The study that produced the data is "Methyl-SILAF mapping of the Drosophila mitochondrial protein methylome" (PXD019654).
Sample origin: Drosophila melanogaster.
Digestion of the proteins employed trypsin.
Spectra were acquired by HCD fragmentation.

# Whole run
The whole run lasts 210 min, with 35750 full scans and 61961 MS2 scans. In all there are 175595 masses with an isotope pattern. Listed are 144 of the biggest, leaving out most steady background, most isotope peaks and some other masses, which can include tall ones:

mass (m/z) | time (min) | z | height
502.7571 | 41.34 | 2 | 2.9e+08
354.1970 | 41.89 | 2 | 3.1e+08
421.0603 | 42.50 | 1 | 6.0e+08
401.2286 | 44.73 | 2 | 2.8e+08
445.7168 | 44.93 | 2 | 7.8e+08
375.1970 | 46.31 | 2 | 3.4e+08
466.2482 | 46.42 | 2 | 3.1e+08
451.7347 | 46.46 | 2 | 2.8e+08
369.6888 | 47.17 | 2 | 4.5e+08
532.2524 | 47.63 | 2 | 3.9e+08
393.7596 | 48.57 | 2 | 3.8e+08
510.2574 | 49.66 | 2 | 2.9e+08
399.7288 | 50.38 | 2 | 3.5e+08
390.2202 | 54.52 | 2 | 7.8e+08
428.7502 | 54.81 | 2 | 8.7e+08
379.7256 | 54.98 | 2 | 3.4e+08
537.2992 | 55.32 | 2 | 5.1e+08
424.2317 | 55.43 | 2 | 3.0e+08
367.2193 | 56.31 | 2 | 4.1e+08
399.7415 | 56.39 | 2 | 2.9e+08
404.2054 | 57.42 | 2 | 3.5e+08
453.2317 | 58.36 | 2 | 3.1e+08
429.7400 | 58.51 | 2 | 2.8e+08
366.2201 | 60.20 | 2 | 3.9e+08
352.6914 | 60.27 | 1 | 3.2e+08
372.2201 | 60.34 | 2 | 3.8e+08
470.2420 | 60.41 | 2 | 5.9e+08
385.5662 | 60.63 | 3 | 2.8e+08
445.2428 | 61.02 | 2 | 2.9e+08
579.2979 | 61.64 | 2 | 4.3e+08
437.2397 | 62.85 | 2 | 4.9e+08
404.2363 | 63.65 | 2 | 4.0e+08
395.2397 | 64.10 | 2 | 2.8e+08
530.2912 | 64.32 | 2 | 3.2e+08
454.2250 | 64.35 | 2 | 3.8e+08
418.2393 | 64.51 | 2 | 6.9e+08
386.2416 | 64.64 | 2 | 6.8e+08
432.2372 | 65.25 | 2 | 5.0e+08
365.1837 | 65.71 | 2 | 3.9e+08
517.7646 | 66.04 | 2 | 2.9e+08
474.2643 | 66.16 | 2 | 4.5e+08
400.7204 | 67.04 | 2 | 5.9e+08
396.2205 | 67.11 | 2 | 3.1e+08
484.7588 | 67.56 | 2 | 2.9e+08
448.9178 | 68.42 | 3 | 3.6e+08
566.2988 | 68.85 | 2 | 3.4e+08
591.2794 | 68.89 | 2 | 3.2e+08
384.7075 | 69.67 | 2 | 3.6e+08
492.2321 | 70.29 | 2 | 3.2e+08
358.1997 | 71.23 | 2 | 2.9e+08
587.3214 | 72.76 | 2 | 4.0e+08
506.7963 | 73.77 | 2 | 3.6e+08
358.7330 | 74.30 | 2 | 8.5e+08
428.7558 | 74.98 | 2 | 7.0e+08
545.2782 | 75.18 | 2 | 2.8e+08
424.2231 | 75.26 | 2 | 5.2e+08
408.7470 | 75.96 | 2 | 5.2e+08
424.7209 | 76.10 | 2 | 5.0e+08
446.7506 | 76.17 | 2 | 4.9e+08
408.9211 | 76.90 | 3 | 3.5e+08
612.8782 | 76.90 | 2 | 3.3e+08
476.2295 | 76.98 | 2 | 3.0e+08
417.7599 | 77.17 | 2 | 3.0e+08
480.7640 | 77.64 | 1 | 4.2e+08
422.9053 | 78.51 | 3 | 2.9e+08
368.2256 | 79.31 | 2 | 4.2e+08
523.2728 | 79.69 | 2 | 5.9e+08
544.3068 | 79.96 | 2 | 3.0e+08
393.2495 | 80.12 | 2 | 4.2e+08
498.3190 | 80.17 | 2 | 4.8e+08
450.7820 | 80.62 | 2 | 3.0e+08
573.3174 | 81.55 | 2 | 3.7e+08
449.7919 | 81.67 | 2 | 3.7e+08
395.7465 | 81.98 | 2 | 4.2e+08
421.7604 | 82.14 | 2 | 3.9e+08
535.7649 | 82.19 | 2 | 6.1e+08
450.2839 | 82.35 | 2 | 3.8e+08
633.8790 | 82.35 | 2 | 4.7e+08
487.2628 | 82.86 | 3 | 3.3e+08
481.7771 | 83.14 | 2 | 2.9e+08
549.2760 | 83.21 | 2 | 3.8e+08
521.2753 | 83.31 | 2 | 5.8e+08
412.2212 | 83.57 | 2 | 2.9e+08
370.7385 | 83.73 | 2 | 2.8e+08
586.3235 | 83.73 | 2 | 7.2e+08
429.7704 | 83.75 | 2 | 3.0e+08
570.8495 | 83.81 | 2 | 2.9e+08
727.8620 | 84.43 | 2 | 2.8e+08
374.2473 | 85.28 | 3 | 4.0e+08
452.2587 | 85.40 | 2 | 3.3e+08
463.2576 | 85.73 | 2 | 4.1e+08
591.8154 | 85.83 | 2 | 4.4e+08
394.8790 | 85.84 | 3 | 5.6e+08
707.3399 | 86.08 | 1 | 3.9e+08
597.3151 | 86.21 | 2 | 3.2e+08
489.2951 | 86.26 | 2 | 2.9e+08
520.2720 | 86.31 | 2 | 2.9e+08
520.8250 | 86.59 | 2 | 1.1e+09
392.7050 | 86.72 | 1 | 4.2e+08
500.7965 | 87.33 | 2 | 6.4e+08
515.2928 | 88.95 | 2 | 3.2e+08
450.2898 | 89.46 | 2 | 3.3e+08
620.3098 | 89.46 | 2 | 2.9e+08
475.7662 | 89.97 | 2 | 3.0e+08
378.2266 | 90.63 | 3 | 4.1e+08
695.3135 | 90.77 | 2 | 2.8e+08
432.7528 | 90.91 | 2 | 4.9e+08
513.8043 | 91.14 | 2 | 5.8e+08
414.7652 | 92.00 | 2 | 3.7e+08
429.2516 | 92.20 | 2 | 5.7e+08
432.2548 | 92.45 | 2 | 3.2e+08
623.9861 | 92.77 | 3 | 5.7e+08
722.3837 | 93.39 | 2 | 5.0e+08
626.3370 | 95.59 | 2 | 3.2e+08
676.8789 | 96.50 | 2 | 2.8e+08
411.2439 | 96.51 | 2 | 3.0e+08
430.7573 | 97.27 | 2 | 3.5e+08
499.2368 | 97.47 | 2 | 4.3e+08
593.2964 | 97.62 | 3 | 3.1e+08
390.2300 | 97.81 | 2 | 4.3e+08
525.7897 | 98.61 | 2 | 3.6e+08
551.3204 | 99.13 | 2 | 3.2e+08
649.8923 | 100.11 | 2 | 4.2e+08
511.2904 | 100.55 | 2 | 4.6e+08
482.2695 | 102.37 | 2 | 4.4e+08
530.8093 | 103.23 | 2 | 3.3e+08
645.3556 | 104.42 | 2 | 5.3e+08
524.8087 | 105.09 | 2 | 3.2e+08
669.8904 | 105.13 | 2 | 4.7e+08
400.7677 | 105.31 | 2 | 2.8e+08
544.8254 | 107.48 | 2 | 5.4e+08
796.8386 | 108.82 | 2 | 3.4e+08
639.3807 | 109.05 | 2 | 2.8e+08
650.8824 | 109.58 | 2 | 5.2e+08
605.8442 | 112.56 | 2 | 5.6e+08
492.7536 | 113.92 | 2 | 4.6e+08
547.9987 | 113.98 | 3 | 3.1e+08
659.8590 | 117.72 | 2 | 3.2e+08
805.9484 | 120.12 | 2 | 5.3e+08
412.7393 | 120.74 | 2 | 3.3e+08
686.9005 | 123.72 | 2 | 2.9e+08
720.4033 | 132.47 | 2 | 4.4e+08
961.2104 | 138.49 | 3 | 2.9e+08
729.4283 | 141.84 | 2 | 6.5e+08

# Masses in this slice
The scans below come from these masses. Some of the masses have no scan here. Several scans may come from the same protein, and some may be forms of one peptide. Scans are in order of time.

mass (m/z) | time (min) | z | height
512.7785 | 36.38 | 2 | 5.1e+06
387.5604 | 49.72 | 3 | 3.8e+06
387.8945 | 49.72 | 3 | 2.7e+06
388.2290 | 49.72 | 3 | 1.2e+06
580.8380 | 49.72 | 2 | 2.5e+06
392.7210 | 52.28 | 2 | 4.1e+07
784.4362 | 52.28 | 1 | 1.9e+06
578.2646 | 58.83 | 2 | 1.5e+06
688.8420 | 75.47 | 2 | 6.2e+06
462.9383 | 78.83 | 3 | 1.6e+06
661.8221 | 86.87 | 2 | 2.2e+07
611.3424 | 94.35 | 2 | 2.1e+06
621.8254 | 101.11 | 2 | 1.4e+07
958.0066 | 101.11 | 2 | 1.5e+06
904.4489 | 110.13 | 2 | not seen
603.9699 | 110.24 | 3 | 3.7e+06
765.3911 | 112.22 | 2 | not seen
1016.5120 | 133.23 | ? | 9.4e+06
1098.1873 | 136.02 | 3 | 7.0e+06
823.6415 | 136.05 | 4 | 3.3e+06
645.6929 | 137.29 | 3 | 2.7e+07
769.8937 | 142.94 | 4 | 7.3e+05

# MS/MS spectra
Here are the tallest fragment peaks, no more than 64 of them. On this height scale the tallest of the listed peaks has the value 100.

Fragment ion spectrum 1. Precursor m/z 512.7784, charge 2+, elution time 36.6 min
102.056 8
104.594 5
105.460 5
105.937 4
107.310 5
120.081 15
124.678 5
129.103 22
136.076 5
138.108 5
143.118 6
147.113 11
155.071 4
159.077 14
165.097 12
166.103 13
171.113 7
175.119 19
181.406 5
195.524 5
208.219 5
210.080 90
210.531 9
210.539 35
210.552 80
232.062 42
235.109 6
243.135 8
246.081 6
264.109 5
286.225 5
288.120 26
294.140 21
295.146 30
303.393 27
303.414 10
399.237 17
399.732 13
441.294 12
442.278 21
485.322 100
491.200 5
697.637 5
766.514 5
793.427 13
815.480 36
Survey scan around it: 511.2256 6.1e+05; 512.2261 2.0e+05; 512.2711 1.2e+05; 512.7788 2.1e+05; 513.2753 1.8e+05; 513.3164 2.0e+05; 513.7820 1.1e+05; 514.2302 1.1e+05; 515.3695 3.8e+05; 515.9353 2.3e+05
Labelled peaks: -
Ranking: unknown

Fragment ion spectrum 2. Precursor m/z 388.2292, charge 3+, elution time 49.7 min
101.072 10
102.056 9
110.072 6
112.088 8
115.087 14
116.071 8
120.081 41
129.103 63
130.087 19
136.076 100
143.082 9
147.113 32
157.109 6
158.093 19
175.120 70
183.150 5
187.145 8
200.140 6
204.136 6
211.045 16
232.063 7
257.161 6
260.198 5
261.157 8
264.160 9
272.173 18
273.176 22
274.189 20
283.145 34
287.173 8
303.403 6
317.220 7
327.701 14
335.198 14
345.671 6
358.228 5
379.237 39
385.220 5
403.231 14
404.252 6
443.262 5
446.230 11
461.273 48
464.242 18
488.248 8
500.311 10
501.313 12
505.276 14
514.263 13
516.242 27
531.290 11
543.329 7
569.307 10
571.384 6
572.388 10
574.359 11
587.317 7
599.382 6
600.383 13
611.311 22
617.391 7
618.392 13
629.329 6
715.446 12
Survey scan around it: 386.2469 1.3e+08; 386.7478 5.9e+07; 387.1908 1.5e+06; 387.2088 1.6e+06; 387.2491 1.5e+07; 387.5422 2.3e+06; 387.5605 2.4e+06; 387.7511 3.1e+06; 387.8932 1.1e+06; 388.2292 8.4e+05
Labelled peaks: 101.072 imm(Q) | 129.103 y1-H2O | 130.087 y1-NH3 | 147.113 y1 | 200.140 b2 | 260.198 y2 | 317.220 y3 | 404.252 y4 | 443.262 y5-H2O | 461.273 y5 | 569.307 b6-H2O | 574.359 y6 | 587.317 b6
Ranking:
* AKQTGTLGSGIK picked at isotope +2 (very high)
Source protein: Glutathione peroxidase (CG12013, Q86NS7)

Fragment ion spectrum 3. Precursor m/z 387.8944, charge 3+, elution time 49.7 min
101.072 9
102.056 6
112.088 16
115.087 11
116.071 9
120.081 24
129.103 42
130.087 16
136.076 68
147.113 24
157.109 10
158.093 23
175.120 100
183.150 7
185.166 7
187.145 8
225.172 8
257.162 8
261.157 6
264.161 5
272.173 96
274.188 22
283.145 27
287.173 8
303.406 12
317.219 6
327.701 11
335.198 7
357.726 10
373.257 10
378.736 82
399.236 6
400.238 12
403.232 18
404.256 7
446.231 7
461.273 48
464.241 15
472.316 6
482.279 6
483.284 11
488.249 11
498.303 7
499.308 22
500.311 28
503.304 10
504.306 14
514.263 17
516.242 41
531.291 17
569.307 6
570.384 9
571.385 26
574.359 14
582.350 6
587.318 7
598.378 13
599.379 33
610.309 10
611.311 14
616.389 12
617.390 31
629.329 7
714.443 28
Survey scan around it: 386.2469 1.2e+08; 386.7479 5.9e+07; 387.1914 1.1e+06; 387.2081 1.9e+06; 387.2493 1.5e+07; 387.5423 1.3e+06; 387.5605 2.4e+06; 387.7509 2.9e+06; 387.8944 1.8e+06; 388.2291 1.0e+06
Labelled peaks: 101.072 imm(Q) | 129.103 y1-H2O | 130.087 y1-NH3 | 147.113 y1 | 317.219 y3 | 404.256 y4 | 461.273 y5 | 569.307 b6-H2O | 574.359 y6 | 587.318 b6
Ranking:
* AKQTGTLGSGIK picked at isotope +1 (high)
Source protein: Glutathione peroxidase (CG12013, Q86NS7)

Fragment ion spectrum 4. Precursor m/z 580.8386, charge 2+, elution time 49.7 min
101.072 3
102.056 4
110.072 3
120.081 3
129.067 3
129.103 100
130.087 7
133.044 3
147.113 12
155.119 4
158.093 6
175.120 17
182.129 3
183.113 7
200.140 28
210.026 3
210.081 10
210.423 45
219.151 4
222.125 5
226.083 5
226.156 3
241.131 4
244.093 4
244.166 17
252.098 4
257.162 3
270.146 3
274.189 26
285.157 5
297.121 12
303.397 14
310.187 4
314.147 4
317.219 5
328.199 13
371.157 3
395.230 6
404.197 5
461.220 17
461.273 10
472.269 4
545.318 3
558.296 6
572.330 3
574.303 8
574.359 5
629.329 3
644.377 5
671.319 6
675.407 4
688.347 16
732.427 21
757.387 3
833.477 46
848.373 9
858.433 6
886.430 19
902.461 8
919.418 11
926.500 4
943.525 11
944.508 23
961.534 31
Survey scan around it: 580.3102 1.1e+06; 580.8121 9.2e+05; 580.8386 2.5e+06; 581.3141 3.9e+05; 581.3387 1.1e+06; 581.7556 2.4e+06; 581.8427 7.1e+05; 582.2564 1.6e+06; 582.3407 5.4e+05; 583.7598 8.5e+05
Labelled peaks: 101.072 imm(Q) | 129.103 y1-H2O | 130.087 y1-NH3 | 147.113 y1 | 182.129 b2-H2O | 183.113 b2-NH3 | 200.140 b2 | 285.157 b6-H2O^2 | 310.187 b3-H2O | 317.219 y3 | 328.199 b3 | 461.273 y5 | 472.269 y10-H2O^2 | 545.318 y11^2 | 572.330 precursor-NH3^2 | 574.359 y6 | 675.407 y7 | 732.427 y8 | 833.477 y9 | 943.525 y10-H2O | 944.508 y10-NH3 | 961.534 y10
Ranking:
* AKQTGTLGSGIK (very high)
Source protein: Glutathione peroxidase (CG12013, Q86NS7)

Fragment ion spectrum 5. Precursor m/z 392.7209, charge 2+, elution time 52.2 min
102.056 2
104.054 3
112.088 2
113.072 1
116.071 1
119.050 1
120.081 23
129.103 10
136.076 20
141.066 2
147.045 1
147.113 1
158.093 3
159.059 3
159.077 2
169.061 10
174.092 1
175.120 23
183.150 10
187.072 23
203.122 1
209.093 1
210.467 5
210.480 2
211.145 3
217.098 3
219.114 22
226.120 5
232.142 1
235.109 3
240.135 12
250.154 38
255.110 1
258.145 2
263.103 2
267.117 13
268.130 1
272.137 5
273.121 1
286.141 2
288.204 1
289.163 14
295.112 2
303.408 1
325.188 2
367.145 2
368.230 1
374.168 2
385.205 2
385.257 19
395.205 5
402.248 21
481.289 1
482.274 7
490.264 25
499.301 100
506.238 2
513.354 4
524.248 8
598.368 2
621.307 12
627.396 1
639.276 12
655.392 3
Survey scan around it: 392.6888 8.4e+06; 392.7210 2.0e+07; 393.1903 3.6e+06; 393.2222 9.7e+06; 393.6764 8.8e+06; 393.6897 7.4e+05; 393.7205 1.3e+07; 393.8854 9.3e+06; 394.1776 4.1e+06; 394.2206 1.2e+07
Labelled peaks: 102.056 a1 | 112.088 imm(R-NH3) | 158.093 y1-NH3 | 159.077 a2 | 169.061 b2-H2O | 175.120 y1 | 183.150 internal PI-CO | 187.072 b2 | 211.145 internal PI | 250.154 y4^2 | 258.145 a3 | 268.130 b3-H2O | 272.137 y2-NH3 | 286.141 b3 | 289.163 y2 | 325.188 internal PIN | 402.248 y3 | 481.289 y4-H2O | 482.274 y4-NH3 | 499.301 y4 | 598.368 y5 | 655.392 y6
Ranking:
* EGVPINR (very high)
Source protein: Glutathione peroxidase (CG12013, Q86NS7)

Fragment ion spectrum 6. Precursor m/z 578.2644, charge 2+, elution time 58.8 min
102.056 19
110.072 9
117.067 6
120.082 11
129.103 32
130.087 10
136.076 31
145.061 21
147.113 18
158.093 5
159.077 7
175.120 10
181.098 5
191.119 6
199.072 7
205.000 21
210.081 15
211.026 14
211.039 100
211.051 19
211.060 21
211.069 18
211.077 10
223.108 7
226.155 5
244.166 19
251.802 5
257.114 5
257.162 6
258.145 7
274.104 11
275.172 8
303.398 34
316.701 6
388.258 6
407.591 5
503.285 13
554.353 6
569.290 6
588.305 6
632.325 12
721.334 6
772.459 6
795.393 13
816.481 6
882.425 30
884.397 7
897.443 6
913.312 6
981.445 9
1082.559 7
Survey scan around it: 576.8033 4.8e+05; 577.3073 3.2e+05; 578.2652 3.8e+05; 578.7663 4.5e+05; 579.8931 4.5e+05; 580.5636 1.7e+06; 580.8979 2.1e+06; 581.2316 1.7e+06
Labelled peaks: 102.056 imm(E) | 117.067 a2 | 129.103 y1-H2O | 130.087 y1-NH3 | 136.076 imm(Y) | 145.061 b2 | 147.113 y1 | 257.162 y2-H2O | 258.145 y2-NH3 | 274.104 b3 | 275.172 y2 | 388.258 y3 | 503.285 y4 | 632.325 y5 | 795.393 y6 | 882.425 y7
Ranking:
* SGESYEDLQK (very high)
Source protein: CG10912 protein (CG10912, E1UI88)

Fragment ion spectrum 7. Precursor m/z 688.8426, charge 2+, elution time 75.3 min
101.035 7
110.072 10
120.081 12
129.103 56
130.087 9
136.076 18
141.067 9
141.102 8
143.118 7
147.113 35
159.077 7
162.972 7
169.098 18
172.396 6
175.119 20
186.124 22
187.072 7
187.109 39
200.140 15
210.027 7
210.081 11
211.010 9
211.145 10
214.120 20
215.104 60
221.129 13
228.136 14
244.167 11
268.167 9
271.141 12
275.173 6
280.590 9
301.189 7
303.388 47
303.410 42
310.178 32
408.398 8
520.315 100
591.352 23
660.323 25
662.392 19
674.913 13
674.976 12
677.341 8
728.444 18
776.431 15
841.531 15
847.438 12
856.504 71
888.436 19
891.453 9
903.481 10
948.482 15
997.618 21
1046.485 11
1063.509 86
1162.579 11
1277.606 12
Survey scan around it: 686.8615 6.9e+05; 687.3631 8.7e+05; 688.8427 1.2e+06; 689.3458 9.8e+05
Labelled peaks: 129.103 y1-H2O | 130.087 y1-NH3 | 136.076 imm(Y) | 141.102 internal AP-CO | 147.113 y1 | 169.098 internal AP | 187.109 a2 | 211.145 internal PL | 215.104 b2 | 310.178 y2 | 520.315 y4 | 591.352 y5 | 662.392 y6 | 776.431 y7 | 891.453 y8 | 948.482 y9 | 1046.485 y10-NH3 | 1063.509 y10 | 1162.579 y11 | 1277.606 y12
Ranking:
* VDVN[Deamidated]GDNAAPLYK (very high)
Source protein: Glutathione peroxidase (CG12013, Q86NS7)

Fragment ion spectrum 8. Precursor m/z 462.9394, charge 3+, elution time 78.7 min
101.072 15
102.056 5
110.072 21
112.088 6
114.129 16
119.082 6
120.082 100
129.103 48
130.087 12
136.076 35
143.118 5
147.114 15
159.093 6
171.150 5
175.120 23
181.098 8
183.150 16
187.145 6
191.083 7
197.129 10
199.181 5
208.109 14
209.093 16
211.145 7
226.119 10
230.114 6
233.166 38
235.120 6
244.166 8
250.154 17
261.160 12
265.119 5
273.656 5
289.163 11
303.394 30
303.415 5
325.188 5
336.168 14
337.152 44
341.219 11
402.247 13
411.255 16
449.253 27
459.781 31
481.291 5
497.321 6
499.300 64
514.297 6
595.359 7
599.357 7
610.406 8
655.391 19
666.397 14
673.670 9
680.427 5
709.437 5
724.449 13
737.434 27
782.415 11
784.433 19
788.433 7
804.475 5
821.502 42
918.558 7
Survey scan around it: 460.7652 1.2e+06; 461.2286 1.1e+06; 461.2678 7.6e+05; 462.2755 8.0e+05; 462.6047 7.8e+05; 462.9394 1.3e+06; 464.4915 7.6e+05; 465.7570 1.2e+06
Labelled peaks: 102.056 imm(E) | 112.088 imm(R-NH3) | 120.082 imm(F) | 175.120 y1 | 233.166 a2 | 250.154 y4^2 | 261.160 b2 | 289.163 y2 | 325.188 internal PIN | 402.247 y3 | 481.291 y4-H2O | 499.300 y4 | 655.391 y6 | 784.433 y7 | 788.433 b7
Ranking:
* FLVNKEGVPINR picked at isotope +1 (very high)
Source protein: Glutathione peroxidase (CG12013, Q86NS7)

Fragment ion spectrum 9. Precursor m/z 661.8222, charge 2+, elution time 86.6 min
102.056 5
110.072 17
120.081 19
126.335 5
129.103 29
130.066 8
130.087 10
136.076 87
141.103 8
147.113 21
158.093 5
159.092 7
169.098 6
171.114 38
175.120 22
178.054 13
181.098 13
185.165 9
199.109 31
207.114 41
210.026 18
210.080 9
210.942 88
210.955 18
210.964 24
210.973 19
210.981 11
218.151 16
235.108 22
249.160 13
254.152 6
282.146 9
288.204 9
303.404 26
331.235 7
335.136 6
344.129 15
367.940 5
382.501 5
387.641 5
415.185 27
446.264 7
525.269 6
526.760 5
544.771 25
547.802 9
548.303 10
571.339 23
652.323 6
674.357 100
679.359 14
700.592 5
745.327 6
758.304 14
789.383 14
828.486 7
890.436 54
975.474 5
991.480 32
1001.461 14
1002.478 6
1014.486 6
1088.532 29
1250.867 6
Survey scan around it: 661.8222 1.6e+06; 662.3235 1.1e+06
Labelled peaks: 129.103 y1-H2O | 130.087 y1-NH3 | 136.076 imm(Y) | 141.103 internal AP-CO | 147.113 y1 | 169.098 internal AP | 171.114 internal PT-CO | 181.098 internal PT-H2O | 199.109 internal PT | 207.114 a2 | 218.151 y2 | 235.108 b2 | 331.235 y3 | 344.129 internal DPM | 415.185 internal PTTD | 446.264 y4 | 544.771 y10^2 | 674.357 y6 | 789.383 y7 | 890.436 y8 | 991.480 y9 | 1088.532 y10
Ranking:
* YAPTTDPMDIAK (very high)
Source protein: Glutathione peroxidase (CG12013, Q86NS7)

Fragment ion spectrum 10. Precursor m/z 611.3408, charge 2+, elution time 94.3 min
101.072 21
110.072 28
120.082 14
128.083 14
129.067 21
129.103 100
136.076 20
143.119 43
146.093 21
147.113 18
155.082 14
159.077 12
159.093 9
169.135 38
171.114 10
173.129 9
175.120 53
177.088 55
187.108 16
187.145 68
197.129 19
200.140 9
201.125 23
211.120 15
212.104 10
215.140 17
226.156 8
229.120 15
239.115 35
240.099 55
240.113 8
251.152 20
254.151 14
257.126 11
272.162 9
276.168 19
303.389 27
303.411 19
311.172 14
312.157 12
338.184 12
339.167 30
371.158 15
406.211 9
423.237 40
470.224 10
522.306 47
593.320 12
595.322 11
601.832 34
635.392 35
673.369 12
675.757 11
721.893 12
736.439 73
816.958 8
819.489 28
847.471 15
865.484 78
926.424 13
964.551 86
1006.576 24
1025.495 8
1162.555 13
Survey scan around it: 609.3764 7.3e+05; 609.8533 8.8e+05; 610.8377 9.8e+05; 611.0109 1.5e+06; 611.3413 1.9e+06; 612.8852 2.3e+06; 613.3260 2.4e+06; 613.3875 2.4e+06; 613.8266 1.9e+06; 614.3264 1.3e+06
Labelled peaks: 101.072 a1 | 120.082 imm(F) | 175.120 y1 | 187.145 internal TL-CO | 197.129 internal TL-H2O | 201.125 internal VE-CO | 215.140 internal TL | 229.120 internal VE | 239.115 b2-H2O | 240.099 b2-NH3 | 257.126 b2 | 276.168 y2 | 338.184 b3-H2O | 339.167 b3-NH3 | 406.211 y3-NH3 | 423.237 y3 | 522.306 y4 | 601.832 precursor-H2O^2 | 635.392 y5 | 736.439 y6 | 847.471 y7-H2O | 865.484 y7 | 964.551 y8
Ranking:
* QQVETLVFTR picked at isotope +1 (very high)
Source protein: CG10912 protein (CG10912, E1UI88)

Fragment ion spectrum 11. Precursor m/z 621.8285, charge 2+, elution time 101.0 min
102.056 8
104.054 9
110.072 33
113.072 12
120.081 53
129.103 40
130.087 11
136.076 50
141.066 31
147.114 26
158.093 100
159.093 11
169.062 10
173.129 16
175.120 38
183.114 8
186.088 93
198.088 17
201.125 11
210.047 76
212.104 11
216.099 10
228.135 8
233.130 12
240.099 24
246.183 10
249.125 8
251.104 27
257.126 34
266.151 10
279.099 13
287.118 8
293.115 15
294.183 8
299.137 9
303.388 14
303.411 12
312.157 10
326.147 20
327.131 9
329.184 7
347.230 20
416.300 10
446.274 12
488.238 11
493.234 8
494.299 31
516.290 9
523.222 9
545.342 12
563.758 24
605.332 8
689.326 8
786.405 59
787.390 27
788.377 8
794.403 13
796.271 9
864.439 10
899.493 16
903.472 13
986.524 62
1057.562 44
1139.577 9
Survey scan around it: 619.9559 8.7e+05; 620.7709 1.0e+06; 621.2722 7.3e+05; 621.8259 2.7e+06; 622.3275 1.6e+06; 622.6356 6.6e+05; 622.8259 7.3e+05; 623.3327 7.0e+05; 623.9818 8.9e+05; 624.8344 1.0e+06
Labelled peaks: 102.056 imm(E) | 120.081 imm(F) | 129.103 y1-H2O | 130.087 y1-NH3 | 136.076 imm(Y) | 147.114 y1 | 158.093 a2 | 169.062 b2-NH3 | 173.129 internal SI-CO | 183.114 internal SI-H2O | 186.088 b2 | 201.125 internal SI | 240.099 b3-NH3 | 246.183 y2 | 249.125 internal FT | 257.126 b3 | 293.115 internal YE | 326.147 b4-H2O | 327.131 b4-NH3 | 347.230 y3 | 493.234 internal SIYE | 494.299 y4 | 605.332 y5-H2O | 786.405 y6 | 899.493 y7 | 986.524 y8 | 1057.562 y9
Ranking:
* NAASIYEFTVK (high)
Source protein: Glutathione peroxidase (CG12013, Q86NS7)

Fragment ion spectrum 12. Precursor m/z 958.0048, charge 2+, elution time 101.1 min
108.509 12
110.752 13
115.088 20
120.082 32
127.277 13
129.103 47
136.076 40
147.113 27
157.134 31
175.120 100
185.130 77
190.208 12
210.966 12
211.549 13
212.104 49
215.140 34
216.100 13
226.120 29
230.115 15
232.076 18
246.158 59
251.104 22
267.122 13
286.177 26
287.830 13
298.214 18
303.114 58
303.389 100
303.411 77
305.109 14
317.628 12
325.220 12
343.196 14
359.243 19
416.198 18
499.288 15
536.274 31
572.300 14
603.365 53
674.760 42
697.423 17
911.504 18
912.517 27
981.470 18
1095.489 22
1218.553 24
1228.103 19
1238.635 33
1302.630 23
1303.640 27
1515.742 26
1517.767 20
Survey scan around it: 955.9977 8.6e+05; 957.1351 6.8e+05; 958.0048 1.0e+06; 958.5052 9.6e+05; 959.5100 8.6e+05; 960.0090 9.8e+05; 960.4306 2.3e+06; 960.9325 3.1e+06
Labelled peaks: -
Ranking: unknown

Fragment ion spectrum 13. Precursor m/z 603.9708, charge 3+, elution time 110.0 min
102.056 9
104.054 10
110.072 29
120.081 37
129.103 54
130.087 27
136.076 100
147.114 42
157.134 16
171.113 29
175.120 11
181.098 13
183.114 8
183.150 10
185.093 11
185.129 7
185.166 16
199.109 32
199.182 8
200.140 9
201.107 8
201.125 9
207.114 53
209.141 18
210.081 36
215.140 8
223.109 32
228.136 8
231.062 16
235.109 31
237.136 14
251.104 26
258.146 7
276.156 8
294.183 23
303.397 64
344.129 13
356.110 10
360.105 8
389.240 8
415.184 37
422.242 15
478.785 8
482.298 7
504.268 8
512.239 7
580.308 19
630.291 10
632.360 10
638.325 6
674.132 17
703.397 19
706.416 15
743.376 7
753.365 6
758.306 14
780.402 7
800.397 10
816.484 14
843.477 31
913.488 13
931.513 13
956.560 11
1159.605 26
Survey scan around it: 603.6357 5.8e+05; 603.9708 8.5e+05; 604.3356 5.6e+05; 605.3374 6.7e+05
Labelled peaks: 102.056 imm(E) | 104.054 imm(M) | 129.103 y1-H2O | 130.087 y1-NH3 | 136.076 imm(Y) | 147.114 y1 | 207.114 a2 | 235.109 b2 | 258.146 y2-H2O | 276.156 y2 | 344.129 internal DPM | 389.240 y3 | 415.184 internal PTTD | 504.268 y4 | 512.239 internal PTTDP | 580.308 y10^2 | 632.360 y5 | 703.397 y6 | 816.484 y7 | 931.513 y8 | 1159.605 y10
Ranking:
* YAPTTDPMDIAKDIEK picked at isotope +2 (very high)
Source protein: Glutathione peroxidase (CG12013, Q86NS7)

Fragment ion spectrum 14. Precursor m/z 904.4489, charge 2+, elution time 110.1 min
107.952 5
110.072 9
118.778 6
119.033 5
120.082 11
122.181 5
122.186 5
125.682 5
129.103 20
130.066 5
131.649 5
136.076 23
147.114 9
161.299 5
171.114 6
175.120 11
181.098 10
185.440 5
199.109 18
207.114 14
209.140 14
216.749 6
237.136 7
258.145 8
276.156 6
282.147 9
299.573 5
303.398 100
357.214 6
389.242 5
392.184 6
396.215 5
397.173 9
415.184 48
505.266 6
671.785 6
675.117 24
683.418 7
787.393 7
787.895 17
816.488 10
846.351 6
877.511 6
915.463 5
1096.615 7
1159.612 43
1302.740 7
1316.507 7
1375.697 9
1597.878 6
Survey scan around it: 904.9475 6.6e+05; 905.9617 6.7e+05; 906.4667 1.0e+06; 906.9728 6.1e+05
Compared with scan 9, this peptide measures about 485.25 Da heavier. Shared peaks include scan 9's y1. Moved by the same mass, divided by the ion's charge: scan 9's y3 to 816.488 (y7 here), y6 to 1159.612 (y10 here), y8 to 1375.697 (y12 here), y10^2 to 787.393 (y14^2 here).
Labelled peaks: 129.103 y1-H2O | 136.076 imm(Y) | 147.114 y1 | 207.114 a2 | 258.145 y2-H2O | 276.156 y2 | 357.214 internal KDI | 389.242 y3 | 415.184 internal PTTD | 787.393 y14^2 | 816.488 y7 | 1159.612 y10 | 1375.697 y12
Ranking:
* YAPTTDPMDIAKDIEK (high)
Source protein: Glutathione peroxidase (CG12013, Q86NS7)

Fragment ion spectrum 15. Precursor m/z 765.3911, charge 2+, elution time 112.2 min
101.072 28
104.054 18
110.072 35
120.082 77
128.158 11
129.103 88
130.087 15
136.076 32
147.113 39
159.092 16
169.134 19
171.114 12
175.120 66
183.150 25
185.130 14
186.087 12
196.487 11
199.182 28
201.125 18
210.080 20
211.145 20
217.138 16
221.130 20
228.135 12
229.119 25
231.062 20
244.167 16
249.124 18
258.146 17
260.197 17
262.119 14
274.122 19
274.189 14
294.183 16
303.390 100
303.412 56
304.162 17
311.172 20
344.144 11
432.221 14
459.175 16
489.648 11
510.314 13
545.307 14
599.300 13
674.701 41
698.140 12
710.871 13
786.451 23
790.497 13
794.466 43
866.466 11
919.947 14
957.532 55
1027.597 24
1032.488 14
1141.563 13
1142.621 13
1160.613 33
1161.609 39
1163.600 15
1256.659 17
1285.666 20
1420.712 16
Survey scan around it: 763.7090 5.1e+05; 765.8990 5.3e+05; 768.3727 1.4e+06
Labelled peaks: 101.072 imm(Q) | 175.120 y1 | 274.122 b2 | 304.162 y2 | 432.221 y3 | 545.307 y4 | 786.451 y6 | 1027.597 y8 | 1142.621 y9 | 1256.659 y10
Ranking:
* LC[Carbamidomethyl]NDLQQLIQER (high)
Source protein: Syndapin, isoform C (Synd, A0A0B4KH28)

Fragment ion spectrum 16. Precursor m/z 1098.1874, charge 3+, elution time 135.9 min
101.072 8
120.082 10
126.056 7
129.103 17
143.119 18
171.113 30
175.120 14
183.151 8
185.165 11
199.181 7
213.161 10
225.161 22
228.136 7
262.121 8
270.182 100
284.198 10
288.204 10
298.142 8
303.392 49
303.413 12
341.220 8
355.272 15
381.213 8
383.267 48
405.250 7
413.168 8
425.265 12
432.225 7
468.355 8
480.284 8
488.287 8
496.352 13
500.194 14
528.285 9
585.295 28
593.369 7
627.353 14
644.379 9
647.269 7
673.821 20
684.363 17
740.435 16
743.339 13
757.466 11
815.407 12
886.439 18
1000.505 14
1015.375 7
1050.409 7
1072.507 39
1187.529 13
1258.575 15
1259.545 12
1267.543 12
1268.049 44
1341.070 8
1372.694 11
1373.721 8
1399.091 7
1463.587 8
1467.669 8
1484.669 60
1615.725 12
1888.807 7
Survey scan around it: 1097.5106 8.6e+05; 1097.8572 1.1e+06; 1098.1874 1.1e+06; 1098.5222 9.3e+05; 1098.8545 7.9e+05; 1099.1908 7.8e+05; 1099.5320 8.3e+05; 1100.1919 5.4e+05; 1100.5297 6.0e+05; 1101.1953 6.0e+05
Labelled peaks: 101.072 imm(Q) | 120.082 imm(F) | 143.119 a2 | 171.113 b2 | 175.120 y1 | 185.165 internal LV-CO | 213.161 internal LV | 228.136 internal LN | 262.121 internal NF | 270.182 b3 | 288.204 y2 | 298.142 internal PEA | 341.220 internal ILN | 355.272 a4 | 383.267 b4 | 413.168 internal PEAD | 425.265 y3 | 468.355 a5 | 488.287 internal ILNF | 496.352 b5 | 500.194 internal PC[Carbamidomethyl]NQ | 585.295 y4 | 593.369 b6-NH3 | 684.363 y5 | 740.435 b7-NH3 | 757.466 b7 | 815.407 y6 | 886.439 y7 | 1072.507 y9 | 1187.529 y10 | 1258.575 y11 | 1267.543 y22^2 | 1268.049 y22^2 13C | 1341.070 y23^2 | 1484.669 y13
Ranking:
* GLVILNFPC[Carbamidomethyl]NQFGSQMPEADGEAMVC[Carbamidomethyl]HLR picked at isotope +2 (high)
Source protein: Glutathione peroxidase (CG12013, Q86NS7)

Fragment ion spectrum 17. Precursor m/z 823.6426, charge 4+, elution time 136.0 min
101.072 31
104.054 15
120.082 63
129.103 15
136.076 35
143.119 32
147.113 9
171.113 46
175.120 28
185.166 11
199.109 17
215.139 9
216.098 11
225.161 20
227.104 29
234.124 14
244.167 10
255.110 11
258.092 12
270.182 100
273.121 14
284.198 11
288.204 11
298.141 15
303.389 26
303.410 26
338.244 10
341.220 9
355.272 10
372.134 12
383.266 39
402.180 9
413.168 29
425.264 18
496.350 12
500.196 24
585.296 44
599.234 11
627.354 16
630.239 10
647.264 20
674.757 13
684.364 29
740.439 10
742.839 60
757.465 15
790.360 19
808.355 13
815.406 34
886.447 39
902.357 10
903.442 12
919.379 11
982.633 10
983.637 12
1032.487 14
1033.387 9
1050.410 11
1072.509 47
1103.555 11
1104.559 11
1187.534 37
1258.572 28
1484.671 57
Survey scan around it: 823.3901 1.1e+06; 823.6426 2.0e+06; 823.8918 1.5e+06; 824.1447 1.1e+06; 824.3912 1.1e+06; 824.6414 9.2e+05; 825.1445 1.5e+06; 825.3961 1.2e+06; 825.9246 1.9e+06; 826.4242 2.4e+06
Labelled peaks: 101.072 imm(Q) | 104.054 imm(M) | 120.082 imm(F) | 143.119 a2 | 171.113 b2 | 175.120 y1 | 199.109 internal PE-CO | 216.098 internal SQ | 227.104 internal PE | 255.110 internal GSQ-H2O | 258.092 internal PC[Carbamidomethyl] | 270.182 b3 | 273.121 internal GSQ | 288.204 y2 | 298.141 internal PEA | 341.220 internal ILN | 355.272 a4 | 372.134 internal PC[Carbamidomethyl]N | 383.266 b4 | 413.168 internal PEAD | 425.264 y3 | 496.350 b5 | 500.196 internal PC[Carbamidomethyl]NQ | 585.296 y4 | 599.234 internal PEADGE | 647.264 internal PC[Carbamidomethyl]NQF | 684.364 y5 | 740.439 b7-NH3 | 742.839 y13^2 | 757.465 b7 | 808.355 y14^2 | 815.406 y6 | 886.447 y7 | 1072.509 y9 | 1187.534 y10 | 1258.572 y11 | 1484.671 y13
Ranking:
* GLVILNFPC[Carbamidomethyl]NQFGSQMPEADGEAMVC[Carbamidomethyl]HLR picked at isotope +1 (high)
Source protein: Glutathione peroxidase (CG12013, Q86NS7)

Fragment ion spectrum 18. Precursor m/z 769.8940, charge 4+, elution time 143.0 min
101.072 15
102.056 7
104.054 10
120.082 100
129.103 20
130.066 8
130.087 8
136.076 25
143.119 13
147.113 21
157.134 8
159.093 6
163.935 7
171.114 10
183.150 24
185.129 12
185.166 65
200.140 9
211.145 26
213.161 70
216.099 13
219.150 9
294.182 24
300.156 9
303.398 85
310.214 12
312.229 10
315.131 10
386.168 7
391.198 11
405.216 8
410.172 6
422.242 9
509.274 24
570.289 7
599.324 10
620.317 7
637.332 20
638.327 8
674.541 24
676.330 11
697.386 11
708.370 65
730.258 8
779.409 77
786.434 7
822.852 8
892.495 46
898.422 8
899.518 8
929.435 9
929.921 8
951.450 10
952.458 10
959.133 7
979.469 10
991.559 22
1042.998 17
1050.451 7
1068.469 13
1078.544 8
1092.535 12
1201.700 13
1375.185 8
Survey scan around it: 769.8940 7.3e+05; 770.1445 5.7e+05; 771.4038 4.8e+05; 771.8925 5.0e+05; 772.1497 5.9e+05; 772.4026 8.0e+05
Labelled peaks: -
Ranking: no reliable match

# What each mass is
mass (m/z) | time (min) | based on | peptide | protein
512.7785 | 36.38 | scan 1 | not assigned | -
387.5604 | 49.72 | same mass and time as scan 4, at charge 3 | AKQTGTLGSGIK | Glutathione peroxidase (Q86NS7)
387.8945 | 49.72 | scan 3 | AKQTGTLGSGIK picked at isotope +1 | Glutathione peroxidase (Q86NS7)
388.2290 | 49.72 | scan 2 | AKQTGTLGSGIK picked at isotope +2 | Glutathione peroxidase (Q86NS7)
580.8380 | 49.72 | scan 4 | AKQTGTLGSGIK | Glutathione peroxidase (Q86NS7)
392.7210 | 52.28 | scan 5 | EGVPINR | Glutathione peroxidase (Q86NS7)
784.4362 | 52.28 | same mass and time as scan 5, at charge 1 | EGVPINR | Glutathione peroxidase (Q86NS7)
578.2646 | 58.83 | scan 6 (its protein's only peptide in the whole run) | SGESYEDLQK | CG10912 protein (E1UI88) (rests on one peptide)
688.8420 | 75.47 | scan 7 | VDVN[Deamidated]GDNAAPLYK | Glutathione peroxidase (Q86NS7)
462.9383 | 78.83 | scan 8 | FLVNKEGVPINR picked at isotope +1 | Glutathione peroxidase (Q86NS7)
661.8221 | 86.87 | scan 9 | YAPTTDPMDIAK | Glutathione peroxidase (Q86NS7)
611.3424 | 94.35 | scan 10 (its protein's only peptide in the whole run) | QQVETLVFTR picked at isotope +1 | CG10912 protein (E1UI88) (rests on one peptide)
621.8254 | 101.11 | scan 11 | NAASIYEFTVK | Glutathione peroxidase (Q86NS7)
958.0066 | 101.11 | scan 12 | not assigned | -
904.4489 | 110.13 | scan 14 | YAPTTDPMDIAKDIEK | Glutathione peroxidase (Q86NS7)
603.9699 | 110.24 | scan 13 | YAPTTDPMDIAKDIEK picked at isotope +2 | Glutathione peroxidase (Q86NS7)
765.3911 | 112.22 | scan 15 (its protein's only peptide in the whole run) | LC[Carbamidomethyl]NDLQQLIQER | Synd (rests on one peptide)
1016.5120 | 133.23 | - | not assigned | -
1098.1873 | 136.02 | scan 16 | GLVILNFPC[Carbamidomethyl]NQFGSQMPEADGEAMVC[Carbamidomethyl]HLR picked at isotope +2 | Glutathione peroxidase (Q86NS7)
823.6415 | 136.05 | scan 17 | GLVILNFPC[Carbamidomethyl]NQFGSQMPEADGEAMVC[Carbamidomethyl]HLR picked at isotope +1 | Glutathione peroxidase (Q86NS7)
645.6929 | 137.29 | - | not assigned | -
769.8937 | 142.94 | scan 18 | not assigned | -

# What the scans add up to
- Scans 2, 3, 4, 5, 7, 8, 9, 11, 13, 14, 16 and 17: 8 peptides of Glutathione peroxidase (CG12013, Q86NS7). These scans cover residues 78-88, 135-163, 176-188, 192-203 and 209-236 of its 238 residues.
- Scans 6 and 10: 2 peptides of CG10912 protein (CG10912, E1UI88). These scans cover residues 150-159 and 174-183 of its 271 residues.